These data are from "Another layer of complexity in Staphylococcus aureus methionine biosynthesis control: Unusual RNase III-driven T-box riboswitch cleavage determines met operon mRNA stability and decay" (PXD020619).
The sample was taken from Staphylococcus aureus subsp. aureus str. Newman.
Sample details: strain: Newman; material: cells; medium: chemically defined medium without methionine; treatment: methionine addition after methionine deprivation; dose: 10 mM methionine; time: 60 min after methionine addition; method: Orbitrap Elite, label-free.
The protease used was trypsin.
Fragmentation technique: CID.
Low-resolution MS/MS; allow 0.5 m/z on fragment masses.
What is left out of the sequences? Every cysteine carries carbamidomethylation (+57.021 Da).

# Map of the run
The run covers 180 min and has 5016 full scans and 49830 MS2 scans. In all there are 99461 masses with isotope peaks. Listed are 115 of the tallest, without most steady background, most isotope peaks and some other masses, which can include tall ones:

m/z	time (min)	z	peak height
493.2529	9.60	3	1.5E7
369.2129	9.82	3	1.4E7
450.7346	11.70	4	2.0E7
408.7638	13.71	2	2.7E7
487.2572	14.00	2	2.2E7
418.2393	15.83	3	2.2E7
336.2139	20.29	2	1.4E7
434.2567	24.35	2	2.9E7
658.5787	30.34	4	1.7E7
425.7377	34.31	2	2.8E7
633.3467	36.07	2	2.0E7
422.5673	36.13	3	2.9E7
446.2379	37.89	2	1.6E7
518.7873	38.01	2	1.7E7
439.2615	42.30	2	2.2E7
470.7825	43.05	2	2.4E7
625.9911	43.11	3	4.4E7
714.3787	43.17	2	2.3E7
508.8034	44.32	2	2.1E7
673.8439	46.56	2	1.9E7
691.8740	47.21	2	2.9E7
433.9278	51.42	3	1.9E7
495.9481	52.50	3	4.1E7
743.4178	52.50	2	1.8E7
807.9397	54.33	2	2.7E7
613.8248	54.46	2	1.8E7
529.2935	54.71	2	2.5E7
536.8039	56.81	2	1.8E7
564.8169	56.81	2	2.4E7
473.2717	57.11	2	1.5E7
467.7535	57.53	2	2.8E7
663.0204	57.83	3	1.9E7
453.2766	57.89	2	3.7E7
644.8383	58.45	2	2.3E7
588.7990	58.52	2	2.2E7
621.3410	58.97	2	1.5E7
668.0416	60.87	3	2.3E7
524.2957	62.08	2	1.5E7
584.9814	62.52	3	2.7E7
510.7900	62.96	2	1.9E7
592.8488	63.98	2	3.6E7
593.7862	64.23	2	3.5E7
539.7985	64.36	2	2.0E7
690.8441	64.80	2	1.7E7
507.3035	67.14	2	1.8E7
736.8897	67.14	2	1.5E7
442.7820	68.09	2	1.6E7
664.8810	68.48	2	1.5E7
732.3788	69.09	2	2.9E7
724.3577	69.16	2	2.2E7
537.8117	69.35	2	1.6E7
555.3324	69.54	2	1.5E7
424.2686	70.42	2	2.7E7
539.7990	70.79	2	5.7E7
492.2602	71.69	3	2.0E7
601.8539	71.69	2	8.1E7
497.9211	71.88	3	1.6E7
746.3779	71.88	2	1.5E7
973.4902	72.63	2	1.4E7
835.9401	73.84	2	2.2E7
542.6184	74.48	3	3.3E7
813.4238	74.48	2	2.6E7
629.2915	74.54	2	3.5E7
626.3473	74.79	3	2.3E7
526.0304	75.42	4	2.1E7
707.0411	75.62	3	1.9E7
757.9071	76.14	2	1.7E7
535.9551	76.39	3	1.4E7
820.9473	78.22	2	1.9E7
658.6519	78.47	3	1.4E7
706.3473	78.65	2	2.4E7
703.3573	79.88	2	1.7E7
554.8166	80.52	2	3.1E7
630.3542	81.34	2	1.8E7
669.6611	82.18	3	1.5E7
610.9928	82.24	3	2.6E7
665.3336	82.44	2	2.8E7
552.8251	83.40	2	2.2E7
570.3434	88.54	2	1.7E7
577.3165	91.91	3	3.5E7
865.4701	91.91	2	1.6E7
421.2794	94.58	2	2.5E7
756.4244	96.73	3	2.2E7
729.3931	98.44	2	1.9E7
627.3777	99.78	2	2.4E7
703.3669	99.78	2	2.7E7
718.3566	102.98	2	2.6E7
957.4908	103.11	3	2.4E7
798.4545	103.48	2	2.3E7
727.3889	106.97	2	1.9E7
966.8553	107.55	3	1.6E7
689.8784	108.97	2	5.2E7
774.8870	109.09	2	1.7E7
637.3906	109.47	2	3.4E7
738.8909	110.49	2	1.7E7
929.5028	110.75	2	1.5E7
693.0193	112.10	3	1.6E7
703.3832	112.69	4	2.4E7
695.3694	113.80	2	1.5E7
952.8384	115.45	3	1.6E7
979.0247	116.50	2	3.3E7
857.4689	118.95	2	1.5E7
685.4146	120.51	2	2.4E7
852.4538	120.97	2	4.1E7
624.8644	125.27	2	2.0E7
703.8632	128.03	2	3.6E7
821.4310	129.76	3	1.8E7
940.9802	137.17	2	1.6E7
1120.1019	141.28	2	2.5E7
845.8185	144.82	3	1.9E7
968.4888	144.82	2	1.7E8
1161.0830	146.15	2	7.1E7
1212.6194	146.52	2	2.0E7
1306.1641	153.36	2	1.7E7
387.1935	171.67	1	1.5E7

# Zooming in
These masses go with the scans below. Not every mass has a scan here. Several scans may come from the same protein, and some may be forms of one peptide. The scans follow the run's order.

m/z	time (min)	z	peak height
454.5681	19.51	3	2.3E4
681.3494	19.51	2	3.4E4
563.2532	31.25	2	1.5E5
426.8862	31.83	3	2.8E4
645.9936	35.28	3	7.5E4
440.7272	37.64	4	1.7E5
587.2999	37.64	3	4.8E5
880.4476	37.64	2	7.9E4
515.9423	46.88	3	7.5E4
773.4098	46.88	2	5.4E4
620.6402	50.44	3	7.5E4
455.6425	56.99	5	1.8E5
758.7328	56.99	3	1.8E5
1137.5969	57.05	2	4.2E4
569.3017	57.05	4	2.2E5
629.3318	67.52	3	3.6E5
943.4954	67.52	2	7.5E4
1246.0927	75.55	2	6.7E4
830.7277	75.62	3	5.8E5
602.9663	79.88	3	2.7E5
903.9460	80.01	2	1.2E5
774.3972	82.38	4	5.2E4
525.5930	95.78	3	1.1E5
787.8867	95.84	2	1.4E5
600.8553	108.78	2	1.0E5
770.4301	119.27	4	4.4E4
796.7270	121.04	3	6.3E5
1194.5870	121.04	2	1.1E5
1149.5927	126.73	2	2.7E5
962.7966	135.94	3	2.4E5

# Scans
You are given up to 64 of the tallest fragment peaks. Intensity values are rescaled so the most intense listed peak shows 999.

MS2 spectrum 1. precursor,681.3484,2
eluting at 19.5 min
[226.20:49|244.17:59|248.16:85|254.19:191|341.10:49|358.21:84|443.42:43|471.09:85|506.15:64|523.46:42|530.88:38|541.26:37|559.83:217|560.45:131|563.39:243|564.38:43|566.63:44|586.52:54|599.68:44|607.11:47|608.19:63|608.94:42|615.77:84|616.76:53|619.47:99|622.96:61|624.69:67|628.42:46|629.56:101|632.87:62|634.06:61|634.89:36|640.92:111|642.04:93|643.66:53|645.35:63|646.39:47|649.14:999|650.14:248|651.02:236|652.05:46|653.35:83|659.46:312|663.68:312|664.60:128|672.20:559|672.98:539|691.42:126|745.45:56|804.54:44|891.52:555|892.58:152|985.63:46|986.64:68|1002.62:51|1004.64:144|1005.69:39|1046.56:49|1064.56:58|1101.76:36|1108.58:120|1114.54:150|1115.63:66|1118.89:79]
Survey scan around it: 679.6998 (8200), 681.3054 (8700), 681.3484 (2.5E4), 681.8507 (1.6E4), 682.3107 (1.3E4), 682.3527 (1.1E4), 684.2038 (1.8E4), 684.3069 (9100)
Assignment: NENISLKGEETK
Conf.: high, 99%
Source protein: Molybdopterin molybdenumtransferase (moeA, P65407)
Assigned peaks:
- 672.20: parent-H2O(2+)
- 891.52: y8
- 563.39: y5
- 559.83: y10(2+)
- 892.58: y8 iso1
- 1114.54: b10
- 1004.64: y9
- 691.42: y6
- 248.16: y2
- 358.21: b3
- 653.35: b6-H2O
- 986.64: y9-H2O
- 1115.63: b10 iso1
- 506.15: y4
- 244.17: b2
- 341.10: b3-NH3
- 226.20: b2-H2O
- 985.63: b9
- 804.54: y7
- 564.38: y5 iso1
- 1005.69: y9 iso1
- 541.26: b5-NH3

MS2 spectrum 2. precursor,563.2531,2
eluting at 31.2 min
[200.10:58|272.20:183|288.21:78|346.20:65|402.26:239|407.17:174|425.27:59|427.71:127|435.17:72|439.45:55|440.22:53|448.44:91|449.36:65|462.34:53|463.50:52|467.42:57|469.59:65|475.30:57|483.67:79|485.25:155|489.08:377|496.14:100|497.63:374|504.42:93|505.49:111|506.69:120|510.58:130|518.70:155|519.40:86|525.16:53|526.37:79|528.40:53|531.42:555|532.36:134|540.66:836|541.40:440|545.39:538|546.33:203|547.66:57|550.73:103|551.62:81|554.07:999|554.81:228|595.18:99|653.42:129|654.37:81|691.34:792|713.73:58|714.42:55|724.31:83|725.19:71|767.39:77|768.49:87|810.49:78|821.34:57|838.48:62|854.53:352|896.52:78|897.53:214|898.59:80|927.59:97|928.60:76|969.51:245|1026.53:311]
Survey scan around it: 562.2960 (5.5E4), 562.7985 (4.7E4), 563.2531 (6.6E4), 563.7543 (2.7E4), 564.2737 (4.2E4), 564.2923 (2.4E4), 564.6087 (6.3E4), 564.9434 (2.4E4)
Assignment: VGDYCENRI
Conf.: high, 99%
Source protein: Para-aminobenzoate synthase component II (pabA, A0A0H3K6Q7)
Assigned peaks:
- 554.07: parent-H2O(2+)
- 691.34: y5
- 531.42: y4
- 854.53: y6
- 1026.53: y8
- 969.51: y7
- 402.26: y3
- 272.20: b3
- 485.25: y7(2+)
- 532.36: y4 iso1
- 427.71: y6(2+)
- 595.18: b5
- 724.31: b6
- 810.49: a7
- 288.21: y2
- 435.17: b4
- 346.20: y5(2+)
- 838.48: b7
- 821.34: b7-NH3

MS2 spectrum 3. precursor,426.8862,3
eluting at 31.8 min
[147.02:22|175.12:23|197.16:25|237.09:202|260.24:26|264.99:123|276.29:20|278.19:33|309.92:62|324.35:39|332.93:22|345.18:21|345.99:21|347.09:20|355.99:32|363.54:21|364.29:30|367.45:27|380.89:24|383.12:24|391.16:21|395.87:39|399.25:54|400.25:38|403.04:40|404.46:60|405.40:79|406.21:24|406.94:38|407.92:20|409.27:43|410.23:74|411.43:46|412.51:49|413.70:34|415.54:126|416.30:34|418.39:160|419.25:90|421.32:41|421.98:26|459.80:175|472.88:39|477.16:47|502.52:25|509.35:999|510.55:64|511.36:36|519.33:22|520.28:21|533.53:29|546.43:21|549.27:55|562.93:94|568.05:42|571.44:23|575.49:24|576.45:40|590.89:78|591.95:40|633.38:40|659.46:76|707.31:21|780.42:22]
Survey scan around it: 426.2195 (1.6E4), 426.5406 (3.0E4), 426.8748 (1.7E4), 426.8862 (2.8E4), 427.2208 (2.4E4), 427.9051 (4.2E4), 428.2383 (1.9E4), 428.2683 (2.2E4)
Assignment: none found

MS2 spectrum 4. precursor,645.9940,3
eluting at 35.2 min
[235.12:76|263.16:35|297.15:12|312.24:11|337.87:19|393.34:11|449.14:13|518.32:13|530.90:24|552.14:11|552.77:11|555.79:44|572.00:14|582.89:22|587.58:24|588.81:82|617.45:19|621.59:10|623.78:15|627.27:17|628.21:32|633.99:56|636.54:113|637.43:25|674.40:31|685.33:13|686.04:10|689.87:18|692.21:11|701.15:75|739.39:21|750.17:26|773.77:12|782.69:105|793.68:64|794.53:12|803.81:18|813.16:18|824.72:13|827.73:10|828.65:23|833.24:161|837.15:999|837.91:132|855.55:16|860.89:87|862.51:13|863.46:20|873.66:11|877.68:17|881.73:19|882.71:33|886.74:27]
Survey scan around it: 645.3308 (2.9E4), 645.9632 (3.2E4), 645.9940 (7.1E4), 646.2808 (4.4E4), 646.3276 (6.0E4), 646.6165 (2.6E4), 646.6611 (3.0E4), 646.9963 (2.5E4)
Assignment: GDVTYNLIKEEGPAHHR
Conf.: high, 99%
Source protein: Ribonuclease 3 (rnc, A6QGD3)
Assigned peaks:
- 833.24: y14(2+)
- 782.69: y13(2+)
- 588.81: y15(3+)
- 701.15: y12(2+)
- 555.79: y14(3+)
- 882.71: y15(2+)
- 674.40: y6
- 587.58: y10(2+)
- 530.90: y9(2+)

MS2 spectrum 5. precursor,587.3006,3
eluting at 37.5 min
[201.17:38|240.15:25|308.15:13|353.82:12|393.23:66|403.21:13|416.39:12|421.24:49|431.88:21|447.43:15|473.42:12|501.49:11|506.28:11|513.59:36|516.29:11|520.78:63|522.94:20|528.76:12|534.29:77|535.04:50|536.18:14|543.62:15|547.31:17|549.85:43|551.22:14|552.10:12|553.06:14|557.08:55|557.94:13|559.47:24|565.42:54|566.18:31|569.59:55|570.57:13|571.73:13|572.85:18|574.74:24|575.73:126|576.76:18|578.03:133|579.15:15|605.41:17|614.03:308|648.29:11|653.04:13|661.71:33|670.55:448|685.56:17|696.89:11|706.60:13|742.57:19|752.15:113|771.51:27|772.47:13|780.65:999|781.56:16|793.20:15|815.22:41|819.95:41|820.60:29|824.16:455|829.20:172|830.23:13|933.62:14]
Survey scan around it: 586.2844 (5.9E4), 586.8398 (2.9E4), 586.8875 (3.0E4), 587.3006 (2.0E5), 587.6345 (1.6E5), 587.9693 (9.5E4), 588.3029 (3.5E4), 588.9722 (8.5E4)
Assignment: LSGYINSYGVHSIHGR
Conf.: high, 99%
Source protein: Pyruvate ferredoxin oxidoreductase, beta subunit (porB, A0A0H3KCH0)
Assigned peaks:
- 780.65: y14(2+)
- 824.16: y15(2+)
- 670.55: y12(2+)
- 614.03: y11(2+)
- 752.15: y13(2+)
- 534.29: b5
- 393.23: a4
- 520.78: y14(3+)
- 557.08: y10(2+)
- 421.24: b4
- 549.85: y15(3+)
- 201.17: b2
- 513.59: y9(2+)
- 771.51: y14-H2O(2+)
- 240.15: b3-H2O
- 431.88: y8(2+)

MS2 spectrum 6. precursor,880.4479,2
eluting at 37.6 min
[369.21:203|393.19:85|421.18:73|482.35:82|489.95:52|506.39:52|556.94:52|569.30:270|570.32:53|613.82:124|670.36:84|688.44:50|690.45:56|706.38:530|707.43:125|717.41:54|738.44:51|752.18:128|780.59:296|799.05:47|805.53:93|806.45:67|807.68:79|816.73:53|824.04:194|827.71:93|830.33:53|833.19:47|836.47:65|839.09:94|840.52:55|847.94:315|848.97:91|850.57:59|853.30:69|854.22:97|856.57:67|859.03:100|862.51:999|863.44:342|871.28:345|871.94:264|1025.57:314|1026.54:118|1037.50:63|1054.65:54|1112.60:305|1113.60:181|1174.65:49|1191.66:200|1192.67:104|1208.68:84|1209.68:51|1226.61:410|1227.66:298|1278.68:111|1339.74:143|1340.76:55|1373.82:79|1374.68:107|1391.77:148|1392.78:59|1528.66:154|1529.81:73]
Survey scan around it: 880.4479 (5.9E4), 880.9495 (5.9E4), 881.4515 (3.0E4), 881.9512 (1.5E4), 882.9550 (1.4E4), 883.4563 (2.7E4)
Same neutral mass as scan 5, in a different charge state and at about the same time. Recurring here: scan 5's b4, y10(2+), y11(2+), y12(2+), y13(2+), y14(2+) and y15(2+).
Assignment: LSGYINSYGVHSIHGR
Conf.: high, 99%
Source protein: Pyruvate ferredoxin oxidoreductase, beta subunit (porB, A0A0H3KCH0)
Assigned peaks:
- 862.51: y8
- 706.38: y6
- 1226.61: y11
- 871.28: parent-H2O(2+)
- 863.44: y8 iso1
- 1025.57: y9
- 1112.60: y10
- 1227.66: y11 iso1
- 780.59: y14(2+)
- 569.30: y5
- 369.21: y3
- 1191.66: b11
- 824.04: y15(2+)
- 1113.60: y10 iso1
- 1528.66: b14
- 1391.77: b13
- 1339.74: y12
- 752.18: y13(2+)
- 613.82: y11(2+)
- 1026.54: y9 iso1
- 1278.68: b12
- 1374.68: b13-NH3
- 1192.67: b11 iso1
- 805.53: y7
- 393.19: a4
- 1208.68: y11-H2O
- 670.36: y12(2+)
- 482.35: y4
- 1373.82: b13-H2O
- 1529.81: b14 iso1
- 421.18: b4
- 1037.50: b10-NH3
- 1392.78: b13 iso1
- 1340.76: y12 iso1
- 1054.65: b10
- 717.41: b7-H2O
- 570.32: y5 iso1
- 506.39: a5
- 556.94: y10(2+)
- 688.44: y6-H2O
- 1174.65: b11-NH3

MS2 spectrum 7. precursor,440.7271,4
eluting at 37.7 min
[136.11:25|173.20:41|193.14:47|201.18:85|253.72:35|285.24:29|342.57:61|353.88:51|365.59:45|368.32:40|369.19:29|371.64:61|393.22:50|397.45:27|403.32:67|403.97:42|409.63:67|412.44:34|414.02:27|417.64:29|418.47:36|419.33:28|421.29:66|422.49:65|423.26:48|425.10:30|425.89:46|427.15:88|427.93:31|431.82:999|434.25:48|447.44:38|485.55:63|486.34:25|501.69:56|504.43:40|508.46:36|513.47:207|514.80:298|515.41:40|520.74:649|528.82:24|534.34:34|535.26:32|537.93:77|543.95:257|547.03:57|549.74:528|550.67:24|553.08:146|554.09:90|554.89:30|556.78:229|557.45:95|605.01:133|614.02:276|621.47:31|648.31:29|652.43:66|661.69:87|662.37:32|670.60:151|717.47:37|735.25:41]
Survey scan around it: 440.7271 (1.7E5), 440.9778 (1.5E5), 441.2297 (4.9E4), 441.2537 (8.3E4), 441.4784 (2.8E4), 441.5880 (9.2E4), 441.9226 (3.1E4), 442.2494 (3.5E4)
Same neutral mass as scan 5, in a different charge state and at about the same time. The peaks in common include scan 5's b5, y8(2+), y9(2+), y10(2+), y11(2+), y12(2+), y14(3+) and y15(3+).
Assignment: LSGYINSYGVHSIHGR
Conf.: high, 99%
Source protein: Pyruvate ferredoxin oxidoreductase, beta subunit (porB, A0A0H3KCH0)
Assigned peaks:
- 431.82: y8(2+)
- 520.74: y14(3+)
- 549.74: y15(3+)
- 614.02: y11(2+)
- 556.78: y10(2+)
- 513.47: y9(2+)
- 670.60: y12(2+)
- 605.01: y11-H2O(2+)
- 661.69: y12-H2O(2+) or y12-NH3(2+)
- 201.18: b2
- 421.29: b4
- 735.25: b7
- 534.34: b5
- 648.31: b6
- 136.11: Imm-Y

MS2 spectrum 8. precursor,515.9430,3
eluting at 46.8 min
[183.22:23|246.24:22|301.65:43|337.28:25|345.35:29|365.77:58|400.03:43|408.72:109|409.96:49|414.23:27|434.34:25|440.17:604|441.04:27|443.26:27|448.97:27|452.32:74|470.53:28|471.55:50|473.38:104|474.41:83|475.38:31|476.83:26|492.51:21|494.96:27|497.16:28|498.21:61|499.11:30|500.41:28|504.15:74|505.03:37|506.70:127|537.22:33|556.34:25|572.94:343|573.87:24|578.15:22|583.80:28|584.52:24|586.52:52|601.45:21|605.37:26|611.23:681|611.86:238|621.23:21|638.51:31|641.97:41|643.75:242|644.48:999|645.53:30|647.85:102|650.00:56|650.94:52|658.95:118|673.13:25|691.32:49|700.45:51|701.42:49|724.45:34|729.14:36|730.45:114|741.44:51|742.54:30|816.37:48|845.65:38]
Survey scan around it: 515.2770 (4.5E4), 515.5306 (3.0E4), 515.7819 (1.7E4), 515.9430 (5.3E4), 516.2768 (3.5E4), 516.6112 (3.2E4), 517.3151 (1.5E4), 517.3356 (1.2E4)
Assignment: TQKDDLDSGIQVVK
Conf.: high, 99%
Source protein: Molybdopterin molybdenumtransferase (moeA, P65407)
Assigned peaks:
- 658.95: y12(2+)
- 730.45: y7
- 408.72: b7(2+)
- 473.38: y4 or b4
- 452.32: b8(2+)
- 586.52: y5
- 700.45: b13(2+)
- 845.65: y8
- 345.35: y3
- 246.24: y2

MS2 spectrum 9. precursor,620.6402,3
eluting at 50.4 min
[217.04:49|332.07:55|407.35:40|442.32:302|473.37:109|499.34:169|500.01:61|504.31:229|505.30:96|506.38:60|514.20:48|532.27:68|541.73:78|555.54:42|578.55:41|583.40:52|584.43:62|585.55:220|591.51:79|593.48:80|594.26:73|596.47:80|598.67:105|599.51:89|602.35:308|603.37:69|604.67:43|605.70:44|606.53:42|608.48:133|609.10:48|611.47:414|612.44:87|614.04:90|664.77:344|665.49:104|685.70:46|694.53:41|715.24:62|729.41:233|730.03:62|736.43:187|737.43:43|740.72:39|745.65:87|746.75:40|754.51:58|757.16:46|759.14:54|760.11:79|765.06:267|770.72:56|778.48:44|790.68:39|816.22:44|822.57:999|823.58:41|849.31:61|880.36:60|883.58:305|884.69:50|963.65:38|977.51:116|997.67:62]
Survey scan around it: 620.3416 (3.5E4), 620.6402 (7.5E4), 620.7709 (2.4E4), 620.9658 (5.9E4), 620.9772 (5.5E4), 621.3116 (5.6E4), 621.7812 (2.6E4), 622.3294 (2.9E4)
Assignment: TDDAEVM(ox)AKPAIEGIQR
Conf.: fairly high, 90%
Source protein: Oxidoreductase family protein (NWMN_0321, A0A0H3K658)
Assigned peaks:
- 822.57: y15(2+)
- 664.77: y12(2+)
- 602.35: y5
- 883.58: y8
- 442.32: y8(2+)
- 765.06: y14(2+)
- 729.41: y13(2+)
- 504.31: a5 or y14-H2O(3+)
- 977.51: b9
- 473.37: y4
- 603.37: y5 iso1
- 532.27: b5
- 584.43: y5-H2O
- 849.31: b8
- 884.69: y8 iso1
- 217.04: b2
- 514.20: b5-H2O
- 778.48: b7
- 694.53: b13(2+)

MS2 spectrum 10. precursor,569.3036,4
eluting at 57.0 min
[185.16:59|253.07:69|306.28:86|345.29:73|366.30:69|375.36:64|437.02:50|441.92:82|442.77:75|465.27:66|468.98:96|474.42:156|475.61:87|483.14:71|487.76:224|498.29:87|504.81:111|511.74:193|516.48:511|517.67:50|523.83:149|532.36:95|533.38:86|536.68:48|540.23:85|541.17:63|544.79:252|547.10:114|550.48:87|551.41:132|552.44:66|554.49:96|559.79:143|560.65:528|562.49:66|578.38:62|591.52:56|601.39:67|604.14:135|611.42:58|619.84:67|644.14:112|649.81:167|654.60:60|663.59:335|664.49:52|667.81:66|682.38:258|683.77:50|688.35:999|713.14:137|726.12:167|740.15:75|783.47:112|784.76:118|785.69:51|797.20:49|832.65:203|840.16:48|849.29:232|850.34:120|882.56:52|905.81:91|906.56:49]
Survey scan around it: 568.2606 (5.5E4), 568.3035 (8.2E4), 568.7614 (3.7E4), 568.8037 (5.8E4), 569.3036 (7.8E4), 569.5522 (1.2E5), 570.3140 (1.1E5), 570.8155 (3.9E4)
Assignment: VIDHIGAGSVSDKLVGDHEAVR
Conf.: high, 99%
Source protein: Molybdopterin molybdenumtransferase (moeA, P65407)
Assigned peaks:
- 663.59: y12(2+)
- 849.29: y17(2+)
- 832.65: b17(2+)
- 649.81: y19(3+)
- 726.12: y6 or y21(3+)
- 474.42: y4
- 523.83: y15(3+)
- 713.14: y13(2+)
- 604.14: y18(3+)
- 784.76: y15(2+)
- 783.47: y7
- 504.81: y14(3+)
- 905.81: y18(2+)
- 498.29: y9(2+) or b15(3+)
- 306.28: y5(2+)
- 441.92: y8(2+)
- 345.29: y3
- 619.84: y11(2+)
- 562.49: y10(2+)
- 465.27: b4
- 578.38: b5
- 185.16: a2
- 611.42: y5
- 882.56: y8

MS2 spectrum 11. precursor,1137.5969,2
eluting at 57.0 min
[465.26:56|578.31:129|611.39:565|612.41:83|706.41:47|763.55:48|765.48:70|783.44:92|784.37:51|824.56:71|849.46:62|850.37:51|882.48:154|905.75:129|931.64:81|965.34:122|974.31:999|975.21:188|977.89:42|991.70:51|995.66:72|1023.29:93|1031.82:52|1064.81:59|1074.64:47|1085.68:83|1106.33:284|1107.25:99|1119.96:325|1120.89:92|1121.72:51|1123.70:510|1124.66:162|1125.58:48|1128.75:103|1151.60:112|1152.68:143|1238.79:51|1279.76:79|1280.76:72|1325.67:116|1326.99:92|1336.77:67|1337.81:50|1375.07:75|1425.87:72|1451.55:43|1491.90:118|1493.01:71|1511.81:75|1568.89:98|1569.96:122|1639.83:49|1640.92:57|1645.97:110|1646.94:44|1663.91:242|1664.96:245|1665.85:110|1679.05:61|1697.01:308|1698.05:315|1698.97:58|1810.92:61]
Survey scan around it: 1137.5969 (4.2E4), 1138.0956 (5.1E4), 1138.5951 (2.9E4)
Same neutral mass as scan 10, at another charge and at about the same time. Recurring here: scan 10's b4, b5, y5, y7, y8 and y18(2+).
Assignment: VIDHIGAGSVSDKLVGDHEAVR
Conf.: high, 99%
Source protein: Molybdopterin molybdenumtransferase (moeA, P65407)
Assigned peaks:
- 974.31: y19(2+)
- 611.39: y5
- 1123.70: y10
- 1698.05: y17 iso1
- 1697.01: y17
- 1664.96: b17 iso1
- 1663.91: b17
- 1124.66: y10 iso1
- 882.48: y8
- 578.31: b5
- 905.75: y18(2+)
- 1491.90: b15
- 1325.67: y12
- 1151.60: b12
- 1645.97: b17-H2O
- 1128.75: parent-H2O(2+)
- 1568.89: y15
- 783.44: y7
- 612.41: y5 iso1
- 931.64: b10-H2O
- 1279.76: b13
- 1511.81: y14
- 995.66: y9
- 1280.76: b13 iso1
- 1493.01: b15 iso1
- 765.48: y7-H2O
- 1640.92: y16 iso1
- 465.26: b4
- 1238.79: y11
- 784.37: y7 iso1
- 1639.83: y16
- 763.55: b8
- 706.41: b7

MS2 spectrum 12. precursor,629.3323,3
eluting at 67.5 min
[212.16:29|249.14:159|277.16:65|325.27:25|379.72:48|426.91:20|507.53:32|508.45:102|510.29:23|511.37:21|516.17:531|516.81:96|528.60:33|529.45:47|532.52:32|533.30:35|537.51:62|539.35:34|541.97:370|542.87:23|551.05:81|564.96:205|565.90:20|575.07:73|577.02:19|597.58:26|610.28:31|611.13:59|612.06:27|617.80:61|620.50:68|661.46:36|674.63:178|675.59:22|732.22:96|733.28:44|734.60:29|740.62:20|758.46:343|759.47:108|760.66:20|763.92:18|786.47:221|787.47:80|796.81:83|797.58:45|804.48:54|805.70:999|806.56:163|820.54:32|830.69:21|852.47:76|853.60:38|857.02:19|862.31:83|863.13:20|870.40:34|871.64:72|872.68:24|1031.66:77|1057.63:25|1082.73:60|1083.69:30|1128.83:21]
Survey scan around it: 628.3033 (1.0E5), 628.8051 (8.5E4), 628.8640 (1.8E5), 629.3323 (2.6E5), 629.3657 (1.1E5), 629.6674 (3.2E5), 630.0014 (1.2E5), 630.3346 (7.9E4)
Assignment: YLFDKHPNLPEGNLTK
Conf.: high, 99%
Source protein: Ribonuclease 3 (rnc, A6QGD3)
Assigned peaks:
- 805.70: y14(2+)
- 541.97: y10(2+)
- 758.46: y7
- 786.47: b6-H2O
- 564.96: b9(2+)
- 674.63: y12(2+)
- 249.14: a2
- 759.47: y7 iso1
- 508.45: b8(2+)
- 732.22: y13(2+)
- 862.31: y15(2+)
- 796.81: y14-H2O(2+) or y14-NH3(2+)
- 787.47: b6-H2O iso1
- 871.64: y8
- 277.16: b2
- 1082.73: y10
- 804.48: b6
- 661.46: y6
- 539.35: b4
- 532.52: y5
- 610.28: y11(2+)
- 1083.69: y10 iso1
- 872.68: y8 iso1

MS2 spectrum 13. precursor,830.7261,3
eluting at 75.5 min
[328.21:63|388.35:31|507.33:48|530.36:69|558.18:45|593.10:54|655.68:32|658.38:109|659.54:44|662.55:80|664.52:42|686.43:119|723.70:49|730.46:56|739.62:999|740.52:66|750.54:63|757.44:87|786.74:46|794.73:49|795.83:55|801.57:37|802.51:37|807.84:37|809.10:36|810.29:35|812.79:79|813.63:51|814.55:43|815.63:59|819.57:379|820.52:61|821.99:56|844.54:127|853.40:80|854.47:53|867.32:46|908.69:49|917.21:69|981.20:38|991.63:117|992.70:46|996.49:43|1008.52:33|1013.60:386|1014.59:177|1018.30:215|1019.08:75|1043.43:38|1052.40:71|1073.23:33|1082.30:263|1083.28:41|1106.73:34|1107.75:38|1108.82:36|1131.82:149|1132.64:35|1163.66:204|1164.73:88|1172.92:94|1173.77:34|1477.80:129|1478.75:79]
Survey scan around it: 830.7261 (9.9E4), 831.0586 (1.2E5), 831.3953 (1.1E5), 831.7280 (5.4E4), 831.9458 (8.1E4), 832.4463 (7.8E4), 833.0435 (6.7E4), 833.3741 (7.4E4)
Assignment: NNVKPNWCPGCGDFSVQAAIQK
Conf.: high, 99%
Source protein: Pyruvate ferredoxin oxidoreductase, beta subunit (porB, A0A0H3KCH0)
Assigned peaks:
- 739.62: y14(2+)
- 1013.60: b8
- 819.57: y15(2+)
- 1082.30: y19(2+)
- 1018.30: y18(2+)
- 1163.66: y11
- 1014.59: b8 iso1
- 1131.82: y20(2+)
- 1477.80: y14
- 844.54: y8
- 991.63: y9
- 658.38: y6
- 1172.92: b21(2+)
- 1164.73: y11 iso1
- 757.44: y7
- 853.40: b7
- 662.55: y12(2+)
- 1478.75: y14 iso1
- 530.36: y5
- 750.54: b13(2+)
- 328.21: b3
- 854.47: b7 iso1
- 507.33: b8(2+)
- 992.70: y9 iso1
- 867.32: b15(2+)
- 659.54: y6 iso1
- 996.49: b8-NH3
- 664.52: b11(2+)
- 981.20: b17(2+)
- 1106.73: y10
- 388.35: y3

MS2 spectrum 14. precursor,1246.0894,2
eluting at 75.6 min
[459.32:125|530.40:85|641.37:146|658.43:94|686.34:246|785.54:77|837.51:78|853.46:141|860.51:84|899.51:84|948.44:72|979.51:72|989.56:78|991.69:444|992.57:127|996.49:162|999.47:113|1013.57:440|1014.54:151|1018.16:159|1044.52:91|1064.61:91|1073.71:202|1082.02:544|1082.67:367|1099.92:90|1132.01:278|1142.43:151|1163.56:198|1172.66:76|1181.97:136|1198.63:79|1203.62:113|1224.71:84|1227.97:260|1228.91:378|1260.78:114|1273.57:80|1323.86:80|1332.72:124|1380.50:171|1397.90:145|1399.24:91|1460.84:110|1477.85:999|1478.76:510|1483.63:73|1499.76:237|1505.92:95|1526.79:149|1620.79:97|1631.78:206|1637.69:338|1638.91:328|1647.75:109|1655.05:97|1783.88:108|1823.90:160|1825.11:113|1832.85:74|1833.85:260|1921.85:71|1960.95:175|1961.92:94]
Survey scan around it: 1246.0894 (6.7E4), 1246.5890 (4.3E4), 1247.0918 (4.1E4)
Assignment: NNVKPNWCPGCGDFSVQAAIQK via the M+1 peak
Conf.: high, 98%
Source protein: Pyruvate ferredoxin oxidoreductase, beta subunit (porB, A0A0H3KCH0)
Assigned peaks:
- 1477.85: y14
- 1082.02: y19(2+)
- 1478.76: y14 iso1
- 991.69: y9
- 1013.57: b8
- 1637.69: y15
- 1499.76: b13
- 1163.56: y11
- 1960.95: b17
- 996.49: b8-NH3
- 1823.90: y16
- 1018.16: y18(2+)
- 1014.54: b8 iso1
- 641.37: y6-NH3
- 853.46: b7
- 992.57: y9 iso1
- 459.32: y4
- 1460.84: y14-NH3
- 1620.79: y15-NH3
- 1961.92: b17 iso1
- 658.43: y6
- 530.40: y5
- 1323.86: y12
- 1172.66: b21(2+)
- 1832.85: b16

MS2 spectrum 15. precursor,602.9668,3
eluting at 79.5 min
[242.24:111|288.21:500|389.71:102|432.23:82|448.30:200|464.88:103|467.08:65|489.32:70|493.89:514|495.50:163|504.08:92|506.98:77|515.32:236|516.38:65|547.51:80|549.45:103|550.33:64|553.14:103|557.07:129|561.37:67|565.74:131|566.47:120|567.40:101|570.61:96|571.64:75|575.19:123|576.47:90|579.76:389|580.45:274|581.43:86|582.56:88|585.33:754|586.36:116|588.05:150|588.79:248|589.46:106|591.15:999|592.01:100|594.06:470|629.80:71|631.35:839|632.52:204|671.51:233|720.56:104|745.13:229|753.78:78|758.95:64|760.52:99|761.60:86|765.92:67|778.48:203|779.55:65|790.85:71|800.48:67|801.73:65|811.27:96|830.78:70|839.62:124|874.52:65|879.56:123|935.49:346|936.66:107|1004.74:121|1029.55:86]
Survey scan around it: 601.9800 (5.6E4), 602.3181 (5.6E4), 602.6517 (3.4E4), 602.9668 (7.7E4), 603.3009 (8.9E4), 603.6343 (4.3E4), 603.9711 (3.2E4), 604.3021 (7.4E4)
Assignment: YHSLIADGATFPNCLK
Conf.: fairly high, 90%
Source protein: Para-aminobenzoate synthase component II (pabA, A0A0H3K6Q7)
Assigned peaks:
- 631.35: y5
- 579.76: b11-H2O(2+)
- 515.32: b10(2+)
- 632.52: y5 iso1
- 778.48: y6
- 879.56: y7
- 242.24: y2-H2O or b4-H2O(2+)
- 464.88: b9(2+)
- 389.71: y6(2+)
- 760.52: y6-H2O
- 1029.55: b10
- 800.48: b7
- 779.55: y6 iso1

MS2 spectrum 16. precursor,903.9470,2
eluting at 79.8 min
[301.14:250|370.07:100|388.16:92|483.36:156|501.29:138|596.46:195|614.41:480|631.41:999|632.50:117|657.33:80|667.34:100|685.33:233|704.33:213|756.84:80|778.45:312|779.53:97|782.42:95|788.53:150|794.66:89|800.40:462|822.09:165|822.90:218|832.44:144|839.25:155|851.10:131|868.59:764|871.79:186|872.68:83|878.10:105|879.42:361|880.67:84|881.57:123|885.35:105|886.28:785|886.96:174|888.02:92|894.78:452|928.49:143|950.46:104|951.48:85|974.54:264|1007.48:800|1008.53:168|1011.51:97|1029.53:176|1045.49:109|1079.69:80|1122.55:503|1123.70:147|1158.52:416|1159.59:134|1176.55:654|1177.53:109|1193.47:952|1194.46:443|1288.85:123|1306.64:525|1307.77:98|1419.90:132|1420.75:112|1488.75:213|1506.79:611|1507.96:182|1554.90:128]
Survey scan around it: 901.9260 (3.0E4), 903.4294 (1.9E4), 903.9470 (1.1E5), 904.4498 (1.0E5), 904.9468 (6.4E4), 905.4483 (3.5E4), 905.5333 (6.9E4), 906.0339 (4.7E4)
The same neutral mass as scan 15, at another charge and at about the same time. The peaks in common include scan 15's b7, b10, y5, y6 and y7.
Assignment: YHSLIADGATFPNCLK
Conf.: high, 99%
Source protein: Para-aminobenzoate synthase component II (pabA, A0A0H3K6Q7)
Assigned peaks:
- 631.41: y5
- 1193.47: y11
- 1007.48: y9
- 1176.55: b11
- 1506.79: y14
- 1306.64: y12
- 1122.55: y10
- 614.41: b5
- 800.40: b7
- 894.78: parent-H2O(2+)
- 1194.46: y11 iso1
- 1158.52: b11-H2O
- 879.42: y7
- 778.45: y6
- 301.14: b2
- 685.33: b6
- 1488.75: y14-H2O
- 596.46: b5-H2O
- 1507.96: y14 iso1
- 1029.53: b10
- 1008.53: y9 iso1
- 483.36: b4-H2O
- 1123.70: y10 iso1
- 928.49: b9
- 501.29: b4
- 1159.59: b11-H2O iso1
- 632.50: y5 iso1
- 1177.53: b11 iso1
- 950.46: y8
- 667.34: b6-H2O
- 370.07: b3-H2O
- 1307.77: y12 iso1
- 1011.51: b10-H2O
- 779.53: y6 iso1
- 782.42: b7-H2O
- 388.16: b3
- 657.33: a6

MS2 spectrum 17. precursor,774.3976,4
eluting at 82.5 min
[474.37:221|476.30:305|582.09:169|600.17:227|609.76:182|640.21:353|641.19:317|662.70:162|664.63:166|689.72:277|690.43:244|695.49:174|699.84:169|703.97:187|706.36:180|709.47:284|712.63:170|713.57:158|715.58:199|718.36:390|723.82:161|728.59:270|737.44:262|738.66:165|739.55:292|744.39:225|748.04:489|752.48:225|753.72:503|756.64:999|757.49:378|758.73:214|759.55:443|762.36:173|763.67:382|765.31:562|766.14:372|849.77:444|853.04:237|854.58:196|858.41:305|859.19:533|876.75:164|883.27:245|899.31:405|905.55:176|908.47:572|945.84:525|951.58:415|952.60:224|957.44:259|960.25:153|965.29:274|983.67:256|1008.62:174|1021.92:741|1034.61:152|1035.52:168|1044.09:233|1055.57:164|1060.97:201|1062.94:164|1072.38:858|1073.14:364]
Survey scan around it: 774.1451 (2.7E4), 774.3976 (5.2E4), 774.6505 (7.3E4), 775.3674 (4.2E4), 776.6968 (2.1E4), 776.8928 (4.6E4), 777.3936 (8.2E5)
Assignment: TVIEHESLVTGIVYQDKETPSYESQIK via the M+1 peak
Conf.: low, 55%
Competing matches: TVIEHESLVTGIVYQ(deam)DKETPSYESQIK (low, 40%)
Deamidation and a 13C precursor both add about 1 Da.
Source protein: Pyruvate ferredoxin oxidoreductase, beta subunit (porB, A0A0H3KCH0)
Assigned peaks (best match):
- 1072.38: b19(2+)
- 1021.92: b18(2+)
- 951.58: y8
- 858.41: y14(2+)
- 709.47: b6
- 952.60: y8 iso1
- 854.58: y7
- 1008.62: b9
- 1034.61: y9-H2O or y18-H2O(2+)

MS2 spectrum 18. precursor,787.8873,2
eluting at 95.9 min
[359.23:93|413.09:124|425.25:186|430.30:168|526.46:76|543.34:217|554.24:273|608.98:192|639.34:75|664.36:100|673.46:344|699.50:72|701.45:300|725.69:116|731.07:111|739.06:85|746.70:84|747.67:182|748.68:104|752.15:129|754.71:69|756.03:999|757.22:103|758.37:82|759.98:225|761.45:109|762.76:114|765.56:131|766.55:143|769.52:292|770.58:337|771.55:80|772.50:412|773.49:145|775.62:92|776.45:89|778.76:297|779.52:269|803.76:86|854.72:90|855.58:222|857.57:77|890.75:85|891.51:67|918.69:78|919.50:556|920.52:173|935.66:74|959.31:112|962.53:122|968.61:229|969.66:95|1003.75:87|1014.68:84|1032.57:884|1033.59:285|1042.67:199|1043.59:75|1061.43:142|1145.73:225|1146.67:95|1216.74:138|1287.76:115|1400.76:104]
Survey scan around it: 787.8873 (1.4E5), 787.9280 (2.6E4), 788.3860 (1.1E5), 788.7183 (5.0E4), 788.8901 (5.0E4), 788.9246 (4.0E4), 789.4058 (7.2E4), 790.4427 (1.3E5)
Assignment: NDEAIIM(ox)AFEHIR
Conf.: high, 99%
Source protein: Para-aminobenzoate synthase component II (pabA, A0A0H3K6Q7)
Assigned peaks:
- 1032.57: y8
- 919.50: y7
- 772.50: y6
- 673.46: y11(2+)
- 701.45: y5
- 1033.59: y8 iso1
- 554.24: y4
- 1145.73: y9
- 543.34: b5
- 608.98: y10(2+)
- 425.25: y3
- 920.52: y7 iso1
- 430.30: b4
- 773.49: y6 iso1
- 1216.74: y10
- 1287.76: b11
- 731.07: y12(2+)
- 1400.76: b12
- 1146.67: y9 iso1
- 359.23: b3
- 857.57: b8-NH3
- 526.46: b5-NH3
- 639.34: b6-NH3

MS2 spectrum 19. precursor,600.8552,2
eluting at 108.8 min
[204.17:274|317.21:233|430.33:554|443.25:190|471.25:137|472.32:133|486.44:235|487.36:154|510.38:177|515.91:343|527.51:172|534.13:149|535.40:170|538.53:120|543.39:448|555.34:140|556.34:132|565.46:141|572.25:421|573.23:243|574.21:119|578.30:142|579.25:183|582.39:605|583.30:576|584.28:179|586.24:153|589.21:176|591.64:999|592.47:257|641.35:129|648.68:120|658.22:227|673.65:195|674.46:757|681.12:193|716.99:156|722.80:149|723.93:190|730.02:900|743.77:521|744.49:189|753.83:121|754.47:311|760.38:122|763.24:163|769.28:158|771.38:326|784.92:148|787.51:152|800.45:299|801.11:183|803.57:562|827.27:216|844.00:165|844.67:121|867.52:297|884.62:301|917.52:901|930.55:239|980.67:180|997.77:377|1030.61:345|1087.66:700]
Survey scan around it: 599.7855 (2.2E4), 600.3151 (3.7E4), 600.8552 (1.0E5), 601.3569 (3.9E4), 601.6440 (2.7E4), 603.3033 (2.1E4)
Assignment: IGLNEMILLGK
Conf.: high, 99%
Source protein: Ribonuclease 3 (rnc, A6QGD3)
Assigned peaks:
- 591.64: parent-H2O(2+)
- 917.52: y8
- 674.46: y6
- 1087.66: y10
- 803.57: y7
- 430.33: y4
- 543.39: y5
- 1030.61: y9
- 515.91: y9(2+)
- 771.38: b7
- 884.62: b8
- 867.52: b8-NH3
- 204.17: y2
- 317.21: y3
- 658.22: b6
- 980.67: b9-NH3
- 510.38: b5-NH3
- 641.35: b6-NH3

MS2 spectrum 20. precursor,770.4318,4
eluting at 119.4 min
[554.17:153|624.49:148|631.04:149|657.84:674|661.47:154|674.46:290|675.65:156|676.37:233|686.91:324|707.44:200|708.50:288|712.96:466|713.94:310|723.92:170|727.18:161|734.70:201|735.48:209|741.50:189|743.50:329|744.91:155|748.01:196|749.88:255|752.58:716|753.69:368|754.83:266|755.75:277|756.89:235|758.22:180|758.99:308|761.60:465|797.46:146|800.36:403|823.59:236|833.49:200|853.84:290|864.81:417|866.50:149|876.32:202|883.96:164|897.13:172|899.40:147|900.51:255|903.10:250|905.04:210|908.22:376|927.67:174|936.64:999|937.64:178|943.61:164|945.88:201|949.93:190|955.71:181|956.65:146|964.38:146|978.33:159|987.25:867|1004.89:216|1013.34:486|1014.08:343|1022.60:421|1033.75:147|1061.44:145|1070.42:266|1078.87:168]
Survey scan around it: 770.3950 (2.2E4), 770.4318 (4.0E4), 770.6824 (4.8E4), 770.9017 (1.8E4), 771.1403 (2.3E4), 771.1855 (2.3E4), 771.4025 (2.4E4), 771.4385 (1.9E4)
Assignment: VIKQPSVAVIATGSELLDVNDVLEDGKIR
Conf.: fairly high, 90%
Source protein: Molybdopterin molybdenumtransferase (moeA, P65407)
Assigned peaks:
- 936.64: y17(2+)
- 987.25: y18(2+)
- 752.58: b7
- 1022.60: y19(2+)
- 864.81: y15(2+)
- 800.36: y14(2+)
- 908.22: y16(2+)
- 753.69: b7 iso1
- 743.50: y13(2+)
- 686.91: y12(2+)
- 823.59: b8
- 735.48: b7-NH3
- 797.46: b16(2+)

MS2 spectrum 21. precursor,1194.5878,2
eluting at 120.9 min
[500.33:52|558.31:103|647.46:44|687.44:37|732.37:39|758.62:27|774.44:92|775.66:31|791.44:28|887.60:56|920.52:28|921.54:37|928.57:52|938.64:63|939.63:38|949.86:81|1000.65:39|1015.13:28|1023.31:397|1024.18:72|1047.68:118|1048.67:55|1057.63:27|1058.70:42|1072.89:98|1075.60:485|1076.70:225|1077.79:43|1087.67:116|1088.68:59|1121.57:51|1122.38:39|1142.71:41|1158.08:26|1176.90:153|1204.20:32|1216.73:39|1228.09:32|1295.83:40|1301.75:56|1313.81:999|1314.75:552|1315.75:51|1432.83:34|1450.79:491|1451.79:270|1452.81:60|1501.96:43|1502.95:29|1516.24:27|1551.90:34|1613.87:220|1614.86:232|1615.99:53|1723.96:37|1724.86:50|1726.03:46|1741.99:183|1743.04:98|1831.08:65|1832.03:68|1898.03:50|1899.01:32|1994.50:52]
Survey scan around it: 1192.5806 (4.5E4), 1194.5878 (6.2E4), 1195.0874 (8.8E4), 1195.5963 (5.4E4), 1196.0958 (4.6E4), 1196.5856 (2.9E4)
Assignment: FPVFGVQYHPESILSEYGYR
Conf.: high, 99%
Source protein: Para-aminobenzoate synthase component II (pabA, A0A0H3K6Q7)
Assigned peaks:
- 1313.81: y11
- 1314.75: y11 iso1
- 1450.79: y12
- 1075.60: b9
- 1023.31: y17(2+)
- 1451.79: y12 iso1
- 1076.70: b9 iso1
- 1613.87: y13
- 1741.99: y14
- 1047.68: a9
- 1087.67: y9
- 558.31: y4
- 1072.89: y18(2+)
- 1743.04: y14 iso1
- 774.44: y6
- 949.86: y16(2+)
- 1832.03: b16 iso1
- 1831.08: b16
- 938.64: b8
- 1088.68: y9 iso1
- 887.60: y7
- 1301.75: b11
- 1898.03: y16
- 1724.86: y14-NH3
- 1726.03: y14-NH3 iso1
- 647.46: b6
- 1501.96: b13
- 1058.70: b9-NH3
- 1295.83: y11-H2O
- 1216.73: y10
- 1000.65: y8
- 939.63: b8 iso1
- 921.54: b8-NH3
- 687.44: y5
- 1723.96: y14-H2O
- 1432.83: y12-H2O
- 1899.01: y16 iso1
- 1502.95: b13 iso1
- 920.52: b8-H2O
- 1057.63: b9-H2O
- 758.62: b7-NH3

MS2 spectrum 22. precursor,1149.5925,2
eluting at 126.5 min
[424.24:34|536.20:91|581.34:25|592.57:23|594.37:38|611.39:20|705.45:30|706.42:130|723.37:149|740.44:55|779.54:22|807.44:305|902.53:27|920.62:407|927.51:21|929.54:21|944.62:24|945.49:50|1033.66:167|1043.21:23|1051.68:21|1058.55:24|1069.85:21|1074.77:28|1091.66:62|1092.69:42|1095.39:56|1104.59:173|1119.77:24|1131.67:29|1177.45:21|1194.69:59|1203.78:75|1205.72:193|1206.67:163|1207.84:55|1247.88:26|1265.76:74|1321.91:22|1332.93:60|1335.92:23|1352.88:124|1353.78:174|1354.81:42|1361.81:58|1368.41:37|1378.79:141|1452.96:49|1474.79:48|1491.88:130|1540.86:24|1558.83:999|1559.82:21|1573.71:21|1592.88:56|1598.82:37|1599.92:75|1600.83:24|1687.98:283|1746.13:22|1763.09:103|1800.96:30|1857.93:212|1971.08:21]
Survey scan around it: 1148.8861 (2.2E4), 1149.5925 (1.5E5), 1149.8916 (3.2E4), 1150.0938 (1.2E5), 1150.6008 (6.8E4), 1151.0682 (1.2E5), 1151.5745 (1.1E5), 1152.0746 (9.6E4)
Assignment: AAANIGLEPEEVAIITGIGCSGR
Conf.: high, 99%
Source protein: Pyruvate ferredoxin oxidoreductase, beta subunit (porB, A0A0H3KCH0)
Assigned peaks:
- 1558.83: y15
- 920.62: y9
- 807.44: y8
- 1687.98: y16
- 1857.93: y18
- 1104.59: y11
- 1033.66: y10
- 723.37: b8-NH3
- 1378.79: b14
- 1491.88: b15
- 706.42: y7
- 1763.09: b18
- 536.20: y5
- 1203.78: y12
- 1265.76: b13
- 1194.69: b12
- 1361.81: b14-NH3
- 1592.88: b16
- 740.44: b8
- 1474.79: b15-NH3
- 594.37: b7-NH3
- 424.24: b5-NH3
- 1800.96: y17
- 902.53: y9-H2O
- 1540.86: y15-H2O
- 1043.21: y20(2+)
- 1746.13: b18-NH3
- 1559.82: y15 iso1
- 929.54: y18(2+)
- 1971.08: y19
- 611.39: b7

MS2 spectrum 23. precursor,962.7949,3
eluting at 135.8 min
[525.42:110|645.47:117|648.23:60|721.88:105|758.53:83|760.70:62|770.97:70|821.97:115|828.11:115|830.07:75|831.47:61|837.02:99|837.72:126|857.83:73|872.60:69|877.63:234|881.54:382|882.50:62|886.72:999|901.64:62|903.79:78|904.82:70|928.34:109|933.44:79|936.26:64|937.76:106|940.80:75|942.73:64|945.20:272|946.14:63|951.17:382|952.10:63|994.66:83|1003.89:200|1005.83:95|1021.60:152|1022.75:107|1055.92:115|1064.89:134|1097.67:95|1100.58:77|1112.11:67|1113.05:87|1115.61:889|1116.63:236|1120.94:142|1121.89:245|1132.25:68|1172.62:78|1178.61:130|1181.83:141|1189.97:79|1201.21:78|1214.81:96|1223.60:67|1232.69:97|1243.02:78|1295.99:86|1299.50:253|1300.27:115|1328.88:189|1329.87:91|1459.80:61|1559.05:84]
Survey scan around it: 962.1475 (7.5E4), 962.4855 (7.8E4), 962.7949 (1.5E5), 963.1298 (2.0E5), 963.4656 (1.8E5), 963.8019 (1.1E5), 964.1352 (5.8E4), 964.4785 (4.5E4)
Assignment: LIEDAINHDGFSFVNVFSPCVTYNK
Conf.: high, 99%
Source protein: Pyruvate ferredoxin oxidoreductase, beta subunit (porB, A0A0H3KCH0)
Assigned peaks:
- 886.72: b16(2+)
- 1115.61: y9
- 951.17: b17-H2O(2+)
- 881.54: y7
- 877.63: b16-H2O(2+)
- 1003.89: b18(2+)
- 1328.88: y11
- 1021.60: b9
- 1181.83: b21(2+)
- 828.11: b15-H2O(2+)
- 525.42: y4
- 1022.75: b9 iso1
- 837.02: b15(2+)
- 1214.81: y10
- 1097.67: y9-H2O
- 1329.87: y11 iso1
- 994.66: b18-H2O(2+)
- 933.44: y16(2+)
- 770.97: b14-H2O(2+)
- 1132.25: b20(2+)
- 882.50: y7 iso1
- 831.47: y14(2+)
- 1459.80: b13

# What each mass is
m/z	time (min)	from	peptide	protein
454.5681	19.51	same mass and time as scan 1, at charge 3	NENISLKGEETK	moeA
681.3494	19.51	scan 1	NENISLKGEETK	moeA
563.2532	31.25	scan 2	VGDYCENRI	pabA
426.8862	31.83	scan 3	not assigned	-
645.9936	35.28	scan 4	GDVTYNLIKEEGPAHHR	rnc
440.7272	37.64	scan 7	LSGYINSYGVHSIHGR	porB
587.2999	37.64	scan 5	LSGYINSYGVHSIHGR	porB
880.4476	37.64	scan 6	LSGYINSYGVHSIHGR	porB
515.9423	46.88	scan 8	TQKDDLDSGIQVVK	moeA
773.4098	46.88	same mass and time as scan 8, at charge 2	TQKDDLDSGIQVVK	moeA
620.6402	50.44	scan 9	TDDAEVM(ox)AKPAIEGIQR	Oxidoreductase family protein (A0A0H3K658)
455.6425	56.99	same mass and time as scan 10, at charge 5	VIDHIGAGSVSDKLVGDHEAVR	moeA
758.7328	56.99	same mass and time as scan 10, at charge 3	VIDHIGAGSVSDKLVGDHEAVR	moeA
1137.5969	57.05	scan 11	VIDHIGAGSVSDKLVGDHEAVR	moeA
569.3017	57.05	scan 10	VIDHIGAGSVSDKLVGDHEAVR	moeA
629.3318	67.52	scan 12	YLFDKHPNLPEGNLTK	rnc
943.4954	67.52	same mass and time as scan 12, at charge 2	YLFDKHPNLPEGNLTK	rnc
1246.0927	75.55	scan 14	NNVKPNWCPGCGDFSVQAAIQK via the M+1 peak	porB
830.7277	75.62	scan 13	NNVKPNWCPGCGDFSVQAAIQK	porB
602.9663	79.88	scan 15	YHSLIADGATFPNCLK	pabA
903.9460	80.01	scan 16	YHSLIADGATFPNCLK	pabA
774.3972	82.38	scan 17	TVIEHESLVTGIVYQDKETPSYESQIK via the M+1 peak (uncertain)	porB
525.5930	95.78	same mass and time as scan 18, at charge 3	NDEAIIM(ox)AFEHIR	pabA
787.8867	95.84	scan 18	NDEAIIM(ox)AFEHIR	pabA
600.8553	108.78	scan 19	IGLNEMILLGK	rnc
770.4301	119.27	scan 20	VIKQPSVAVIATGSELLDVNDVLEDGKIR	moeA
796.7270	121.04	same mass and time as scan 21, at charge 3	FPVFGVQYHPESILSEYGYR	pabA
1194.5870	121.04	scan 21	FPVFGVQYHPESILSEYGYR	pabA
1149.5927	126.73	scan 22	AAANIGLEPEEVAIITGIGCSGR	porB
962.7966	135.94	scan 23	LIEDAINHDGFSFVNVFSPCVTYNK	porB

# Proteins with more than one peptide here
- Scans 1, 8, 10, 11 and 20: 4 peptides of Molybdopterin molybdenumtransferase (moeA, P65407). These scans cover residues 81-102, 138-149, 179-207 and 230-243 of its 419 residues.
- Scans 2, 15, 16, 18 and 21: 4 peptides of Para-aminobenzoate synthase component II (pabA, A0A0H3K6Q7). These scans cover residues 128-143, 148-180 and 189-197 of its 197 residues.
- Scans 4, 12 and 19: 3 peptides of Ribonuclease 3 (rnc, A6QGD3). These scans cover residues 73-88, 106-116 and 187-203 of its 243 residues.
- Scans 5, 6, 7, 13, 14, 17, 22 and 23: 5 peptides of Pyruvate ferredoxin oxidoreductase, beta subunit (porB, A0A0H3KCH0). These scans cover residues 9-69, 180-204 and 235-261 of its 288 residues.